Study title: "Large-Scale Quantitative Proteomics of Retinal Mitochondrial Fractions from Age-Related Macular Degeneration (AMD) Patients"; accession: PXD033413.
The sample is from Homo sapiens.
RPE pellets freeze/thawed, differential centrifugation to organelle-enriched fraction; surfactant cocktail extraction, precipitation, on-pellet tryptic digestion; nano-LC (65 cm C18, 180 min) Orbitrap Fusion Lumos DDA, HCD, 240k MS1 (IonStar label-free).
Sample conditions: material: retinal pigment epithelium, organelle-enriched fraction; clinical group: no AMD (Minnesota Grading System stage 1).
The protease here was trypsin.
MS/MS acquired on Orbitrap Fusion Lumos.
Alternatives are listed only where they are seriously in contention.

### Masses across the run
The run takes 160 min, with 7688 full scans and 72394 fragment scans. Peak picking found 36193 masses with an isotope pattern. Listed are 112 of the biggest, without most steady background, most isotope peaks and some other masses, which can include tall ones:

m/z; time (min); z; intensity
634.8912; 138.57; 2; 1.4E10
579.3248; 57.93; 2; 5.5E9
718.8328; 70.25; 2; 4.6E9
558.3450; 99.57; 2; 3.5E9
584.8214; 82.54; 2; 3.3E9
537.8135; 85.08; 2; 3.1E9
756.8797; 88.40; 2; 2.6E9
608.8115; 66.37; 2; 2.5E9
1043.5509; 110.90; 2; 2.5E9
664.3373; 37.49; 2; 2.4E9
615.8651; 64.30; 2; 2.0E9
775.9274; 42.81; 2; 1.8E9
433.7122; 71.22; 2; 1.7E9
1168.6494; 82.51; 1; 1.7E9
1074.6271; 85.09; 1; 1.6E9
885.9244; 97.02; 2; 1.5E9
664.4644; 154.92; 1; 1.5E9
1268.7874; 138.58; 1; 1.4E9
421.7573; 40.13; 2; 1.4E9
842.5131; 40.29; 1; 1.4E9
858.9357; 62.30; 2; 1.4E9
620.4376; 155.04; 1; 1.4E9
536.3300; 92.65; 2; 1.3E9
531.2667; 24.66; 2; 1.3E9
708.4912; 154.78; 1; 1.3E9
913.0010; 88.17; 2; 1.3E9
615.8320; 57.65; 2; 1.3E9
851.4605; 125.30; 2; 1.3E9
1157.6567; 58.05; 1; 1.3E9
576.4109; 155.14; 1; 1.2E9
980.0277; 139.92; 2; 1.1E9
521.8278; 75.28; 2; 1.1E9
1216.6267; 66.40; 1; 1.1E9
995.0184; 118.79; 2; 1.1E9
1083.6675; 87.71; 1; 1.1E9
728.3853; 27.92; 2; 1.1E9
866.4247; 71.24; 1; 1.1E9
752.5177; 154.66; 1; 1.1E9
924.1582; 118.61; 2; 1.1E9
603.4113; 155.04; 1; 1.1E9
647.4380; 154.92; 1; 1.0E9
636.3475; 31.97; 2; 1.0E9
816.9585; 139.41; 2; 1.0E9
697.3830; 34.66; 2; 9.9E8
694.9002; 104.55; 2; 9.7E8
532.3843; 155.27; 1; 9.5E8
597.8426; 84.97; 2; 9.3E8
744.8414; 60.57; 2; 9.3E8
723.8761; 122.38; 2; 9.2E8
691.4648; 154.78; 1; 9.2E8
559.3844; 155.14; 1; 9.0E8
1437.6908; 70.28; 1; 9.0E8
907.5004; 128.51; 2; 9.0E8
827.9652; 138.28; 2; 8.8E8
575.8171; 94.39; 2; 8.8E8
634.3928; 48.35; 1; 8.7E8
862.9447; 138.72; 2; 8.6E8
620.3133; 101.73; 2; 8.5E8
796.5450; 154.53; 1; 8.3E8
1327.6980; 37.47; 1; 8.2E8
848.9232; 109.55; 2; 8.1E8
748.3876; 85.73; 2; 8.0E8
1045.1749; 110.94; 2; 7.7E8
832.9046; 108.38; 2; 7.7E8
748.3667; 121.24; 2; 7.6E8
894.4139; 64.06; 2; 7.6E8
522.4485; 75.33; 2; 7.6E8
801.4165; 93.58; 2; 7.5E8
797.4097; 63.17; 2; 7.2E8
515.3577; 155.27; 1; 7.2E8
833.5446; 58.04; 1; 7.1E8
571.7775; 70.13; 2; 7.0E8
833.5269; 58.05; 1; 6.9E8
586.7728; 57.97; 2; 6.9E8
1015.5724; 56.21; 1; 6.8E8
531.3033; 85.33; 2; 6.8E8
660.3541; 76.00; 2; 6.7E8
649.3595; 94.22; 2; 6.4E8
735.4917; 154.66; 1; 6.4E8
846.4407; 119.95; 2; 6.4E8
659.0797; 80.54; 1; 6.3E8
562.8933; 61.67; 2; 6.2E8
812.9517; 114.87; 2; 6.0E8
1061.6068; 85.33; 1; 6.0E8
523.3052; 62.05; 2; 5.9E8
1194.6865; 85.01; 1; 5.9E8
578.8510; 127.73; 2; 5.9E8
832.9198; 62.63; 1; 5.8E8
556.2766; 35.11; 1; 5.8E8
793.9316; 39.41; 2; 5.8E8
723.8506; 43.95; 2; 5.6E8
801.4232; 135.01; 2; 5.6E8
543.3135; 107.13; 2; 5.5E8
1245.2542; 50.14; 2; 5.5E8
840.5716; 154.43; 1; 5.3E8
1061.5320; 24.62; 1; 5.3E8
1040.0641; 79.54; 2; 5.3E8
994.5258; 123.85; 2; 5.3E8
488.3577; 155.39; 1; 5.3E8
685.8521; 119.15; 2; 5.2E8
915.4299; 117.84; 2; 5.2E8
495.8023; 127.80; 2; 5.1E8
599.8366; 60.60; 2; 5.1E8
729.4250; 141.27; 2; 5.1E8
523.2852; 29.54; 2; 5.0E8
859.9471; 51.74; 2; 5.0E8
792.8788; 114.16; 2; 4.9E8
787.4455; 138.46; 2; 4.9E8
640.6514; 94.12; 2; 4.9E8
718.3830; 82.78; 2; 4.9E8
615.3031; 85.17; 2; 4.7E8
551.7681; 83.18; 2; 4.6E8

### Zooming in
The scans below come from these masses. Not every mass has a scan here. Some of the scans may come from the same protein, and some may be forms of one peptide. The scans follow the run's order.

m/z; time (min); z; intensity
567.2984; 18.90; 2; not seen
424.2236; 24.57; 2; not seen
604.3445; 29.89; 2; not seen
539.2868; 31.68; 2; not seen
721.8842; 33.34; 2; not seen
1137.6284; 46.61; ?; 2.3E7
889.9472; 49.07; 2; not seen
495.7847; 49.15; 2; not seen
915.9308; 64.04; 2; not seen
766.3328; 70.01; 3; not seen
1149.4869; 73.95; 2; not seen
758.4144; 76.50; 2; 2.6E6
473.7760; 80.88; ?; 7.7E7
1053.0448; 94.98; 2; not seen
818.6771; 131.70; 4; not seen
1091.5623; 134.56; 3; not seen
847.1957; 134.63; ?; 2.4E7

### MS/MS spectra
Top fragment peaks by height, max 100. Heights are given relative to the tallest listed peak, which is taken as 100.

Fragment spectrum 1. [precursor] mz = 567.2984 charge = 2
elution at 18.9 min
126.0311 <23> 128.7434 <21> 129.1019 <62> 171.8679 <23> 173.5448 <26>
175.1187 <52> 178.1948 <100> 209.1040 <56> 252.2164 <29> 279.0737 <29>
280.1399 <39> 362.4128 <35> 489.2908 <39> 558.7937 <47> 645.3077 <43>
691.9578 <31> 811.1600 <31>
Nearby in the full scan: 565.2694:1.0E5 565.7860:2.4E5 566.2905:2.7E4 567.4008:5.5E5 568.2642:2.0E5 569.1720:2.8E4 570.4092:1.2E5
Ranking: {"AHAHLDTGRR": "90%"}
Source protein: Neutral alpha-glucosidase AB (GANAB, Q14697)
Fragment annotation: 209.1040 [b2]; 175.1187 [y1]; 558.7937 [precursor-NH3 2+]; 645.3077 [b6]; 489.2908 [y4]; 280.1399 [b3]

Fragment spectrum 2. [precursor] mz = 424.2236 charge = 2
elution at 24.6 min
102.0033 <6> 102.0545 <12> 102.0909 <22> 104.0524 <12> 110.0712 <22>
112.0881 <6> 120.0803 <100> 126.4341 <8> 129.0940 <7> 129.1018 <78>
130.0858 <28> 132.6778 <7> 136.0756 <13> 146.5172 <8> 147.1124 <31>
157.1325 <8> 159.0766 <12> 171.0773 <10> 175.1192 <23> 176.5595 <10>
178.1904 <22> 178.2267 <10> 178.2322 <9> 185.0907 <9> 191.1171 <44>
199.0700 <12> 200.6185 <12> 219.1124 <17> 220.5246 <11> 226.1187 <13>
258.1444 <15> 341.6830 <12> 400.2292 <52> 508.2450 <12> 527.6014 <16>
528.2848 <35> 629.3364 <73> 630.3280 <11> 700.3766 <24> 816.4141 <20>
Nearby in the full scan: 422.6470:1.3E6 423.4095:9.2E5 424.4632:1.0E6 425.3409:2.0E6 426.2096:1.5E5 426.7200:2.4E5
Ranking: {"FATGAPGAR": "99%"}
Source protein: E3 ubiquitin-protein ligase TM129 (TMEM129, A0AVI4)
Fragment annotation: 120.0803 [imm F]; 629.3364 [y7]; 400.2292 [y4]; 191.1171 [a2]; 528.2848 [y6]; 700.3766 [y8]; 175.1192 [y1]; 219.1124 [b2]; 226.1187 [internal GAP]; 341.6830 [y8-H2O 2+]; 200.6185 [y4 2+]; 159.0766 [internal TG]; 112.0881 [imm R-NH3]

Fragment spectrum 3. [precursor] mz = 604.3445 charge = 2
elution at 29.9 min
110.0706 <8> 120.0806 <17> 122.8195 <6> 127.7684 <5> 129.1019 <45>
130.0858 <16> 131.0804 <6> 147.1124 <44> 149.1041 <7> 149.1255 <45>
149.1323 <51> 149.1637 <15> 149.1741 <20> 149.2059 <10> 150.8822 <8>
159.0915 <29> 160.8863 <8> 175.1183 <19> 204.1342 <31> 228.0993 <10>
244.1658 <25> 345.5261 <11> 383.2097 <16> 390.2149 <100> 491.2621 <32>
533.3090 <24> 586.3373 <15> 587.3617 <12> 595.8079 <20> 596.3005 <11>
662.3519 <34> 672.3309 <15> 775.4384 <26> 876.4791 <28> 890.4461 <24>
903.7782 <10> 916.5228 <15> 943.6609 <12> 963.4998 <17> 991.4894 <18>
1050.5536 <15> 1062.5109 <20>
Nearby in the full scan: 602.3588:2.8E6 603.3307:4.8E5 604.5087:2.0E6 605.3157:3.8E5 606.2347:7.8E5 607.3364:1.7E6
Ranking: none found

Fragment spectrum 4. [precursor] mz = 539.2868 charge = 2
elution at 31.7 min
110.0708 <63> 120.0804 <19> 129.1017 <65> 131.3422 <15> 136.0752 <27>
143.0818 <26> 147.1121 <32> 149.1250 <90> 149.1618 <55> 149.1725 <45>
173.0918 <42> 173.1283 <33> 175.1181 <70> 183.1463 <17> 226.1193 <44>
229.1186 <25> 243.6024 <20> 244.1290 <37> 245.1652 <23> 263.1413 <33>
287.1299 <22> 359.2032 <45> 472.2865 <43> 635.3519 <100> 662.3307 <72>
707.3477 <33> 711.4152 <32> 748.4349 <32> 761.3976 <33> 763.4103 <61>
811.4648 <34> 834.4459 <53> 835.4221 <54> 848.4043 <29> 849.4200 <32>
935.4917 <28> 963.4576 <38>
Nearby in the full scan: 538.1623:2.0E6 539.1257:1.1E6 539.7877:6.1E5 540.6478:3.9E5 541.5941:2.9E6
Ranking: {"AATAQYLSPR": "99%"}
Source protein: Serine/threonine-protein kinase 11-interacting protein (STK11IP, Q8N1F8)
Fragment annotation: 635.3519 [y5]; 175.1181 [y1]; 763.4103 [y6]; 834.4459 [y7]; 359.2032 [y3]; 226.1193 [b3-H2O]; 472.2865 [y4]; 244.1290 [b3]; 935.4917 [y8]; 136.0752 [imm Y]; 143.0818 [b2]

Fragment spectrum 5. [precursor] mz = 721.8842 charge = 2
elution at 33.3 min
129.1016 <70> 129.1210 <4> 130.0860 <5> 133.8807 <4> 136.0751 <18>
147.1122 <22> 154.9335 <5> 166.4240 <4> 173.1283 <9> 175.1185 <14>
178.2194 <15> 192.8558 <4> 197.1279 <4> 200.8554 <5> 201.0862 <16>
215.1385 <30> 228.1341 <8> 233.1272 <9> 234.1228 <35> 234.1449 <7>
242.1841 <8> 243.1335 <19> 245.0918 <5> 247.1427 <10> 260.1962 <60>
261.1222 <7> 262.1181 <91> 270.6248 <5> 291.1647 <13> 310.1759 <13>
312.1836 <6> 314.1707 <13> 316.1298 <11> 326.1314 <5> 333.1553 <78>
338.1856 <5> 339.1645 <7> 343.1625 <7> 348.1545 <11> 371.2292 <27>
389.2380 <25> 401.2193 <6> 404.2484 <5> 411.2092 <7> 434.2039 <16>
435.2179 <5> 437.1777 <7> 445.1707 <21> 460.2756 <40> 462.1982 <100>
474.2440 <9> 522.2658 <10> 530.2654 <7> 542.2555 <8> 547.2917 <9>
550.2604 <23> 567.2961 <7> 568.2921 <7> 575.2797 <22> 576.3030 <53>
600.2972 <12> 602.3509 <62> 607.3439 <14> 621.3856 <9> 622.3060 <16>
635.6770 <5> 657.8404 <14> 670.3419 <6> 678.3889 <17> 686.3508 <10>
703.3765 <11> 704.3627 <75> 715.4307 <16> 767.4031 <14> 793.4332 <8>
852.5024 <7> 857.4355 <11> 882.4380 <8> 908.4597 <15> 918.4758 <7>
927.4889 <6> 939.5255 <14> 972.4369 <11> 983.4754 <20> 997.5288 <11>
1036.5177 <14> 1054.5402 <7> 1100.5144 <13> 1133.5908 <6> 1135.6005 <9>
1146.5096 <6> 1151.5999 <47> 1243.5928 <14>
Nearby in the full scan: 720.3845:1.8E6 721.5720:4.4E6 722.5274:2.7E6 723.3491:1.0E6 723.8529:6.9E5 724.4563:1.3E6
Ranking: {"KYPDSHLPTLGSK": "99%"}
Source protein: Sickle tail protein homolog (KIAA1217, Q5T5P2)
Fragment annotation: 129.1016 [y1-H2O]; 602.3509 [y6]; 576.3030 [y11 2+]; 1151.5999 [y11]; 147.1122 [y1]; 136.0751 [imm Y]; 715.4307 [y7]; 939.5255 [y9]; 657.8404 [y12 2+]; 291.1647 [y3]; 567.2961 [y11-H2O 2+]; 568.2921 [b10-NH3 2+]; 852.5024 [y8]; 1054.5402 [y10]; 234.1449 [y2]; 1133.5908 [y11-H2O]; 404.2484 [y4]; 130.0860 [y1-NH3]

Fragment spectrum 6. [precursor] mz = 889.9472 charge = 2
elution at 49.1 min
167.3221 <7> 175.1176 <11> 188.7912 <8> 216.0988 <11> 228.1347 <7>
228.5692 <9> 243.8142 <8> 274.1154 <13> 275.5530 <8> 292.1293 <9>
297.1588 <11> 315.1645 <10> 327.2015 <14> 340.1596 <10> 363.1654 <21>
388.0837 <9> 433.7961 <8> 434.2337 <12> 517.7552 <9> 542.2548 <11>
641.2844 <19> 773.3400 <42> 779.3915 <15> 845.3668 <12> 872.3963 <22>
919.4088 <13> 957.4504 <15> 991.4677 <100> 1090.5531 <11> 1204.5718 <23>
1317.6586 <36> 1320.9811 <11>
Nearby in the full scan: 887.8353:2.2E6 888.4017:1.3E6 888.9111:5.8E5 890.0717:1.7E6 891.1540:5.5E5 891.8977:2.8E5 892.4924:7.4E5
Ranking: {"FSGAVLNVPDTSDNSKK": "90%"}
Source protein: Serine/threonine-protein kinase MRCK beta (CDC42BPB, Q9Y5S2)
Fragment annotation: 991.4677 [y9]; 1317.6586 [y12]; 1204.5718 [y11]; 363.1654 [b4]; 779.3915 [y7]; 327.2015 [internal VLN]; 274.1154 [b3-H2O]; 216.0988 [internal SGA]; 1090.5531 [y10]; 315.1645 [internal SGAV]; 292.1293 [b3]; 228.1347 [internal LN]

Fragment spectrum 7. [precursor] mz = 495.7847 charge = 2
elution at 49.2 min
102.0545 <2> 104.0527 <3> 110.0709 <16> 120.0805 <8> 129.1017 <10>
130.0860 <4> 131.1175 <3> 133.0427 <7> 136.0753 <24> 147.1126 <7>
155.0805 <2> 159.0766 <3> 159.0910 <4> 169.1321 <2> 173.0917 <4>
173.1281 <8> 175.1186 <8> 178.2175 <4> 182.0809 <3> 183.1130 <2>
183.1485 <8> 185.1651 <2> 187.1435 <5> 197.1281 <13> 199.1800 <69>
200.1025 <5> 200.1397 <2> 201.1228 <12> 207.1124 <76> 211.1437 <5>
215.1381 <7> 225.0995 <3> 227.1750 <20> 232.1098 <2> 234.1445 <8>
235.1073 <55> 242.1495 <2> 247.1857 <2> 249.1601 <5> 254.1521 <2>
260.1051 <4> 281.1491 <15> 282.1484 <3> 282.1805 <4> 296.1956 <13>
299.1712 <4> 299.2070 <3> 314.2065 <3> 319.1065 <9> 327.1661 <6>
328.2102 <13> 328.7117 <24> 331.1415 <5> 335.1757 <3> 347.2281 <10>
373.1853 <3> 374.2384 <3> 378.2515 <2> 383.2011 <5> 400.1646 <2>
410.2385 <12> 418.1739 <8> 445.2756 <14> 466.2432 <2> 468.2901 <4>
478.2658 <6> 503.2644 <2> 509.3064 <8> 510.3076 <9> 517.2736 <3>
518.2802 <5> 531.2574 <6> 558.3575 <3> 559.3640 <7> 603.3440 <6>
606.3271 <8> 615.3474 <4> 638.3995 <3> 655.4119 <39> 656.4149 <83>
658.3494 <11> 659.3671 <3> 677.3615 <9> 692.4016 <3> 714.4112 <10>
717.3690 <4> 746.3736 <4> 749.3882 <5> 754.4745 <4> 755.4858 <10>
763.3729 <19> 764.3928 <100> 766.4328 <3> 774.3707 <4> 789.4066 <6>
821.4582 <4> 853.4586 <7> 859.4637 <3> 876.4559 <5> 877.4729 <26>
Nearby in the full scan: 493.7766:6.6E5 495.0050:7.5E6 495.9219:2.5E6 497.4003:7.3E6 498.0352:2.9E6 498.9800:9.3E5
Ranking: {"ILSAC(+57.02)VLSK": "99%"}
Source protein: Protein-serine O-palmitoleoyltransferase porcupine (PORCN, Q9H237)
Fragment annotation: 764.3928 [y7]; 199.1800 [a2]; 877.4729 [y8]; 227.1750 [b2]; 296.1956 [b3-H2O]; 129.1017 [y1-H2O]; 347.2281 [y3]; 677.3615 [y6]; 319.1065 [internal SAC(+57.02)]; 234.1445 [y2]; 606.3271 [y5]; 418.1739 [internal SAC(+57.02)V]; 215.1381 [y4-NH3 2+]; 147.1126 [y1]; 133.0427 [imm C(cam)]; 331.1415 [internal AC(+57.02)V]; 130.0860 [y1-NH3]; 859.4637 [y8-H2O]; 314.2065 [b3]
Further peaks fit a co-eluting peptide: AYVPIAQVK, charge 2, m/z 494.79; its peaks: 235.1073 [b2]; 374.2384 [y3]; 445.2756 [y4]; 558.3575 [y5]; 615.3474 [b6]; 655.4119 [y6]

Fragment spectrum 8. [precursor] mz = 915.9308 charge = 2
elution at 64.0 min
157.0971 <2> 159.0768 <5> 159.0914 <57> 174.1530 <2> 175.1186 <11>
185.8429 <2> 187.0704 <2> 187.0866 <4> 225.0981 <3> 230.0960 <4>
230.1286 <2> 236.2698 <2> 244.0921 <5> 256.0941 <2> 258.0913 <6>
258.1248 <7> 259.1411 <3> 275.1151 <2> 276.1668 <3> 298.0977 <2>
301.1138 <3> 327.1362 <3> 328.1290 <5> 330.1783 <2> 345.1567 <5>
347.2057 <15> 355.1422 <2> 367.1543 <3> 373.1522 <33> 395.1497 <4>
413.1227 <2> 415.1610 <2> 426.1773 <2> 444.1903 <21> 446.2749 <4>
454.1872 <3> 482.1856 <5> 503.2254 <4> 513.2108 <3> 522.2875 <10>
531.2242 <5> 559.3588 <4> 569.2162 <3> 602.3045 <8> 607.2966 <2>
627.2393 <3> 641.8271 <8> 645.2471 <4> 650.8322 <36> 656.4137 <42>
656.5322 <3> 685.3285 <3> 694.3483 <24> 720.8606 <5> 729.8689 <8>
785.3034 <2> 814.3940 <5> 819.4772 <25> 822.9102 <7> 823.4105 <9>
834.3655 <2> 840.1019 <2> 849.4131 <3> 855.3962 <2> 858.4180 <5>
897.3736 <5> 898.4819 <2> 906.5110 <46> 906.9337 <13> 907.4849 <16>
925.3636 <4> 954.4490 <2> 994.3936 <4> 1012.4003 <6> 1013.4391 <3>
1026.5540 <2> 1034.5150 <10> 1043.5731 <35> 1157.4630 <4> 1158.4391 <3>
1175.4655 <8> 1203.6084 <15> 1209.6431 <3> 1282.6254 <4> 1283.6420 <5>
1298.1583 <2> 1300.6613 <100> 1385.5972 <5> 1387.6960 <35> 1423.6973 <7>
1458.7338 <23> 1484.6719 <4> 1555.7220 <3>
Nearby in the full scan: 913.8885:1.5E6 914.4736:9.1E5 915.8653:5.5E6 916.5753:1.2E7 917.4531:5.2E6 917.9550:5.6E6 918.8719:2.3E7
Ranking: {"DAWASPC(+57.02)HSYPLVATR": "99%"}
Source protein: Beta-2-syntrophin (SNTB2, Q13425)
Fragment annotation: 1300.6613 [y11]; 159.0914 [imm W]; 906.5110 [y8]; 656.4137 [y6]; 650.8322 [y11 2+]; 1043.5731 [y9]; 1387.6960 [y12]; 373.1522 [b3]; 819.4772 [y7]; 694.3483 [y12 2+]; 1458.7338 [y13]; 444.1903 [b4]; 347.2057 [y3]; 1203.6084 [y10]; 906.9337 [precursor-H2O 2+]; 175.1186 [y1]; 522.2875 [y9 2+]; 823.4105 [y14 2+ isotope]; 729.8689 [y13 2+]; 602.3045 [y10 2+]; 1175.4655 [b10]; 641.8271 [y11-H2O 2+]; 822.9102 [y14 2+]; 258.1248 [internal AW]; 1012.4003 [b9]; 258.0913 [internal PC(+57.02)]; 531.2242 [b5]; 482.1856 [internal SPC(+57.02)H]; 897.3736 [a8]; 1283.6420 [y11-NH3]; 345.1567 [a3]; 720.8606 [y13-H2O 2+]; 159.0768 [a2]; 1385.5972 [b12]; 858.4180 [y15 2+]; 814.3940 [y14-NH3 2+]; 925.3636 [b8]; 230.0960 [internal PC(+57.02)-CO]; 645.2471 [internal PC(+57.02)HSY]; 446.2749 [y4]; 1157.4630 [b10-H2O]; 1484.6719 [b13]; 395.1497 [internal PC(+57.02)H]; 994.3936 [b9-H2O]; 503.2254 [a5]; 559.3588 [y5]; 276.1668 [y2]; 849.4131 [y15-H2O 2+]; 513.2108 [b5-H2O]; 225.0981 [internal HS]; 454.1872 [b8-H2O 2+]; 1555.7220 [b14]; 259.1411 [y2-NH3]; 230.1286 [internal AW-CO]; 355.1422 [b3-H2O]; 1026.5540 [y9-NH3]; 426.1773 [b4-H2O]; 187.0704 [b2]; 330.1783 [y3-NH3]; 298.0977 [internal C(+57.02)H]

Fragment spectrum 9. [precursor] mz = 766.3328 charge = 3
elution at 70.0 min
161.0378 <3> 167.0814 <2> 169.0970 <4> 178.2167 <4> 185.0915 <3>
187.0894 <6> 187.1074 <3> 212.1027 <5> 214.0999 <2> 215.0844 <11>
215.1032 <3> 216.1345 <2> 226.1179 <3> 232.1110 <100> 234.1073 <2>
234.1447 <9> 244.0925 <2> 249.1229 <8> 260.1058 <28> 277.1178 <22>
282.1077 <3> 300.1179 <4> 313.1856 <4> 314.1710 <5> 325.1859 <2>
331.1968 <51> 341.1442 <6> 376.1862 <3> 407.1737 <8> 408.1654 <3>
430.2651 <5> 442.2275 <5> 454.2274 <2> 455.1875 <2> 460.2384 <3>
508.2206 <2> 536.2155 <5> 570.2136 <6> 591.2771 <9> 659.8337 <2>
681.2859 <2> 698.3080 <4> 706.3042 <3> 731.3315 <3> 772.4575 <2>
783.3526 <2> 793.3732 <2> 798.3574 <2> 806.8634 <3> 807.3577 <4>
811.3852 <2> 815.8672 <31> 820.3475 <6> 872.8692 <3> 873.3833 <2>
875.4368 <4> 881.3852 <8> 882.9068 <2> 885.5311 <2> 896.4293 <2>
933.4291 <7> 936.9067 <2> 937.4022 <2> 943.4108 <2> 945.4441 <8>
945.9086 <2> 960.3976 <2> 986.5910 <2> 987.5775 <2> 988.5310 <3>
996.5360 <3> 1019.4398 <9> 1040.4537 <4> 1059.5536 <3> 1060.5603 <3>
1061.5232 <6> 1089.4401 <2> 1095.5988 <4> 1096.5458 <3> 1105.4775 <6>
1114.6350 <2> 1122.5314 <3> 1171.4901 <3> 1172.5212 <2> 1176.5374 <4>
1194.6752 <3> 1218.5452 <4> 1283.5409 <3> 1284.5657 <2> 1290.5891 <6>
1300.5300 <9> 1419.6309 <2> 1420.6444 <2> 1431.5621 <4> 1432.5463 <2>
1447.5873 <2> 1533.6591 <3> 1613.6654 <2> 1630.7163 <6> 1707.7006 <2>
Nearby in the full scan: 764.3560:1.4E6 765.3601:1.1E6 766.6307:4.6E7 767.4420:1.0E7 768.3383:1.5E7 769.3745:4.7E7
Ranking: {"C(+57.02)VFEMPNENDKLNDMEPSK": "99%"}
Source protein: Vesicle-associated membrane protein-associated protein A (VAPA, Q9P0L0)
Fragment annotation: 232.1110 [a2]; 331.1968 [y3]; 815.8672 [y14 2+]; 260.1058 [b2]; 277.1178 [internal FE]; 591.2771 [y5]; 234.1447 [y2]; 1019.4398 [y17 2+]; 249.1229 [internal FE-CO]; 407.1737 [b3]; 881.3852 [y15 2+]; 933.4291 [y8]; 820.3475 [y7]; 1630.7163 [y14]; 1061.5232 [y9]; 341.1442 [internal PNE]; 570.2136 [internal PNEND]; 1290.5891 [y11]; 314.1710 [y3-NH3]; 212.1027 [internal PN]; 536.2155 [b4]; 442.2275 [y4-H2O]; 313.1856 [y3-H2O]; 807.3577 [y14-NH3 2+]; 1176.5374 [y10]; 698.3080 [internal PNENDK]; 460.2384 [y4]; 376.1862 [internal VFE]; 806.8634 [y14-H2O 2+]; 185.0915 [internal PS]; 1533.6591 [y13]; 706.3042 [y6]; 872.8692 [y15-NH3 2+]; 508.2206 [a4]; 945.9086 [y16 2+]; 937.4022 [y16-NH3 2+]; 1420.6444 [y12 isotope]; 455.1875 [internal PNEN]; 1419.6309 [y12]; 216.1345 [y2-H2O]; 244.0925 [internal NE]; 936.9067 [y16-H2O 2+]; 167.0814 [internal PS-H2O]

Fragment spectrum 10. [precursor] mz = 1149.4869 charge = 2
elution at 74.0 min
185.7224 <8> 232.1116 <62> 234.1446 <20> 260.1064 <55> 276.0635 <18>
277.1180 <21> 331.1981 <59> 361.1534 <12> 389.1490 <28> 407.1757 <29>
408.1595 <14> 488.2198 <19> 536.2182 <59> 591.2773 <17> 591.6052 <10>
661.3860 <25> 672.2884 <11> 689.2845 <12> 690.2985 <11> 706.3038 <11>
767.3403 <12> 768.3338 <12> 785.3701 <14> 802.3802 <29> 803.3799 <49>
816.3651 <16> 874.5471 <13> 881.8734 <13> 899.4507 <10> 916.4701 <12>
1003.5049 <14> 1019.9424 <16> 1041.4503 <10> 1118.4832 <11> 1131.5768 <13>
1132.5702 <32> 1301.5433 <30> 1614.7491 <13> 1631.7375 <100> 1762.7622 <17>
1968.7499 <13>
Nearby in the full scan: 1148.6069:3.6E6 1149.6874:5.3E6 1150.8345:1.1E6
Ranking: {"C(+57.02)VFEMPNENDKLN(+0.98)DMEPSK": "35%", "C(+57.02)VFEMPN(+0.98)ENDKLNDMEPSK": "30%", "C(+57.02)VFEMPNEN(+0.98)DKLNDMEPSK": "20%"}
The peaks do not settle the modification site.
Source protein: Vesicle-associated membrane protein-associated protein A (VAPA, Q9P0L0)
Fragment annotation for the leading candidate: 1631.7375 [y14]; 232.1116 [a2]; 331.1981 [y3]; 536.2182 [b4]; 260.1064 [b2]; 407.1757 [b3]; 277.1180 [internal FE]; 234.1446 [y2]; 591.2773 [y5]; 1762.7622 [y15]; 816.3651 [y14 2+]; 1019.9424 [y17 2+]; 408.1595 [internal FEM]; 689.2845 [y6-NH3]; 706.3038 [y6]

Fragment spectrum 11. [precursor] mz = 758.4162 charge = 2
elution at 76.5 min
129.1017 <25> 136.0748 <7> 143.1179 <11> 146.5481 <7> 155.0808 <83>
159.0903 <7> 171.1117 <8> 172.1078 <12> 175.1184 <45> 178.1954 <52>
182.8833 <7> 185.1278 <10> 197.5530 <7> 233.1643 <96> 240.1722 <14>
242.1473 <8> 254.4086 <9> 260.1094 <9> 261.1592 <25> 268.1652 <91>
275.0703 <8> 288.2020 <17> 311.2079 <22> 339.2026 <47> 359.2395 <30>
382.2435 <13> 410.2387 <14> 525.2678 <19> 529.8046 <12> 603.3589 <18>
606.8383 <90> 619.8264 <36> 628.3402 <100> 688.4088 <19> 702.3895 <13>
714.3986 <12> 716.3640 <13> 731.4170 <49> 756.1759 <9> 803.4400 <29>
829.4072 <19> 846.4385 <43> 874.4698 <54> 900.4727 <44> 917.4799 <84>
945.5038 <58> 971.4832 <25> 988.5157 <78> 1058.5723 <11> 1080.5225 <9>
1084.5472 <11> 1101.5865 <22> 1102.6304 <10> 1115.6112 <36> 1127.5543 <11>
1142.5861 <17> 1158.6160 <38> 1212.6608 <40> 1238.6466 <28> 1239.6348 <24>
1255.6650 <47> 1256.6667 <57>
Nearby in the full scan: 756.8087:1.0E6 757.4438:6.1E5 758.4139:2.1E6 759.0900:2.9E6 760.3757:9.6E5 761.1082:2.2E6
Ranking: {"IFPGLAADQSR(+0.98)ALR": "90%"}
Source protein: Beta-2-syntrophin (SNTB2, Q13425)
Fragment annotation: 628.3402 [y12 2+]; 233.1643 [a2]; 268.1652 [internal PGL]; 917.4799 [y8]; 155.0808 [internal PG]; 988.5157 [y9]; 1256.6667 [y12 isotope]; 731.4170 [y6]; 339.2026 [internal PGLA]; 1255.6650 [y12]; 175.1184 [y1]; 846.4385 [y7]; 1158.6160 [y11]; 619.8264 [y12-NH3 2+]; 359.2395 [y3]; 1238.6466 [y12-NH3]; 261.1592 [b2]; 971.4832 [y9-NH3]; 1101.5865 [y10]; 525.2678 [internal PGLAAD]; 829.4072 [y7-NH3]; 603.3589 [y5]; 288.2020 [y2]; 410.2387 [internal PGLAA]; 143.1179 [internal GL-CO]; 185.1278 [internal LA]; 242.1473 [internal GLA]; 171.1117 [internal GL]

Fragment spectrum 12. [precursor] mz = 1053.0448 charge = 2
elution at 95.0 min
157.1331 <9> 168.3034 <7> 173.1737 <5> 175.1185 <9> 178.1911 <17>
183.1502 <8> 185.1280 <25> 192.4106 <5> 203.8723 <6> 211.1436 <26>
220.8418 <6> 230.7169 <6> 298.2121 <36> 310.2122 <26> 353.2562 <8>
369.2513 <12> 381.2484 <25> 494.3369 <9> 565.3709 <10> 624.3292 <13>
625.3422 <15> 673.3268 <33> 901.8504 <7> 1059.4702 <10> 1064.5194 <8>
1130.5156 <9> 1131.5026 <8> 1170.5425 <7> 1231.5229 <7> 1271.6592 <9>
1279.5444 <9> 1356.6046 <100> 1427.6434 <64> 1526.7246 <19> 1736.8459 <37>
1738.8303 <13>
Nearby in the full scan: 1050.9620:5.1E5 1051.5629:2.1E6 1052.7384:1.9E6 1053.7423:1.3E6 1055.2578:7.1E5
Ranking: {"ALLAPLVAPEAGEAEPGSQER": "99%"}
Source protein: Kinesin light chain 2 (KLC2, Q9H0B6)
Fragment annotation: 1356.6046 [y13]; 1427.6434 [y14]; 1736.8459 [y17]; 298.2121 [b3]; 673.3268 [y6]; 211.1436 [internal PL]; 310.2122 [internal PLV]; 185.1280 [b2]; 381.2484 [internal APLV]; 1526.7246 [y15]; 369.2513 [b4]; 1059.4702 [y10]; 1130.5156 [y11]; 175.1185 [y1]; 157.1331 [a2]; 183.1502 [internal PL-CO]

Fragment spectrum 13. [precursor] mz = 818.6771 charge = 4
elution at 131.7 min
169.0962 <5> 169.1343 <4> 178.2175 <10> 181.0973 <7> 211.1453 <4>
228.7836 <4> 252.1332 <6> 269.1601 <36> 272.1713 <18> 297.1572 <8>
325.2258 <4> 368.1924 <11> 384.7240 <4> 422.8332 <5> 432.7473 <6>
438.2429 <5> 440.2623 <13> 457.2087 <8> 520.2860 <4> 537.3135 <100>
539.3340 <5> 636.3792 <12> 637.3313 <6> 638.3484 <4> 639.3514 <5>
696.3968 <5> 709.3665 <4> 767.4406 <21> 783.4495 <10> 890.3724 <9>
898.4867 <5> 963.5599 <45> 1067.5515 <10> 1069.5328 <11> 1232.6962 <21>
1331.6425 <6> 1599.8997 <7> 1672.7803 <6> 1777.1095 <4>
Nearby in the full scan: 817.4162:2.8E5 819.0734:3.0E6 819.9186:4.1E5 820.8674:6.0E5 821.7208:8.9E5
Ranking: {"KPAAGLSAAPVPTAPAAGAPLMDFGNDFVPPAPR": "90%"}
Source protein: Reticulon-4 (RTN4, Q9NQC3)
Fragment annotation: 537.3135 [y5]; 963.5599 [b11]; 269.1601 [y5 2+]; 767.4406 [b9]; 1232.6962 [b14]; 272.1713 [y2]; 440.2623 [y4]; 636.3792 [y6]; 1069.5328 [y10]; 368.1924 [internal PAAGA]; 783.4495 [y7]; 457.2087 [internal PLMD]; 297.1572 [internal PAAG]; 1599.8997 [b19]; 1331.6425 [y12]; 432.7473 [b10 2+]; 696.3968 [b8]; 169.0962 [internal PA]; 898.4867 [y8]; 211.1453 [internal PL]; 520.2860 [y5-NH3]

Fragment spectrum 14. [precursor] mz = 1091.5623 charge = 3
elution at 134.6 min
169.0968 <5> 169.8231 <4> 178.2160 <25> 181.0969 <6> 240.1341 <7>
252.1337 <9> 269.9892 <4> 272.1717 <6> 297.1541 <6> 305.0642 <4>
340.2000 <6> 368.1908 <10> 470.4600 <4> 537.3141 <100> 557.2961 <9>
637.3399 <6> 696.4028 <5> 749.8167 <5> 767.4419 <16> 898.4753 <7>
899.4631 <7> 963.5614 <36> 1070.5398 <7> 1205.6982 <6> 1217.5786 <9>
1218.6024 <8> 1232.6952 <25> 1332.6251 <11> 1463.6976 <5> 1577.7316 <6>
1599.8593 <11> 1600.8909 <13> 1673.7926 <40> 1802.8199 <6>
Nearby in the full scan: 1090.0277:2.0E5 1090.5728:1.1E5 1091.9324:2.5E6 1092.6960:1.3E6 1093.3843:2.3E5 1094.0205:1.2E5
Compared with scan 13, the neutral mass is about 0.99 Da heavier. Recurring here: scan 13's b8, b9, b11, b14, y2, y5 and y8. Shifted by that mass: that scan's y10 to 1070.5398, y12 to 1332.6251.
Ranking: {"KPAAGLSAAPVPTAPAAGAPLMDFGN(+0.98)DFVPPAPR": "85%"}
Source protein: Reticulon-4 (RTN4, Q9NQC3)
Fragment annotation: 537.3141 [y5]; 1673.7926 [y15]; 963.5614 [b11]; 1232.6952 [b14]; 767.4419 [b9]; 1599.8593 [b19]; 1332.6251 [y12]; 368.1908 [internal PAAGA]; 1217.5786 [y11]; 898.4753 [y8]; 1070.5398 [y10]; 240.1341 [internal PAA]; 297.1541 [internal PAAG]; 272.1717 [y2]; 169.0968 [internal PA]; 696.4028 [b8]

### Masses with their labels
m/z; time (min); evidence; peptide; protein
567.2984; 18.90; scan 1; AHAHLDTGRR; GANAB
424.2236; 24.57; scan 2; FATGAPGAR; TMEM129
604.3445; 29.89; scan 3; not assigned; -
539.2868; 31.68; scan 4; AATAQYLSPR; STK11IP
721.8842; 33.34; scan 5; KYPDSHLPTLGSK; KIAA1217
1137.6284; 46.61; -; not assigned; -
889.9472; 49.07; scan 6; FSGAVLNVPDTSDNSKK; CDC42BPB
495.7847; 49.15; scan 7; ILSAC(+57.02)VLSK; PORCN
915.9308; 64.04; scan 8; DAWASPC(+57.02)HSYPLVATR; SNTB2
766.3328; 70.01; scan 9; C(+57.02)VFEMPNENDKLNDMEPSK; VAPA
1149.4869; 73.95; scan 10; C(+57.02)VFEMPNENDKLN(+0.98)DMEPSK (site uncertain); VAPA
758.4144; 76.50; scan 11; IFPGLAADQSR(+0.98)ALR; SNTB2
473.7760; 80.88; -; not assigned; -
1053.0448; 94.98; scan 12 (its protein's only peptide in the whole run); ALLAPLVAPEAGEAEPGSQER; KLC2 (rests on one peptide)
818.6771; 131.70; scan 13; KPAAGLSAAPVPTAPAAGAPLMDFGNDFVPPAPR; RTN4
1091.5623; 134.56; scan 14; KPAAGLSAAPVPTAPAAGAPLMDFGN(+0.98)DFVPPAPR; RTN4
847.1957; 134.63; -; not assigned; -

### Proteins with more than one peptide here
- Scans 8 and 11: 2 peptides of Beta-2-syntrophin (SNTB2, Q13425). These scans cover residues 145-158 and 368-383 of its 540 residues.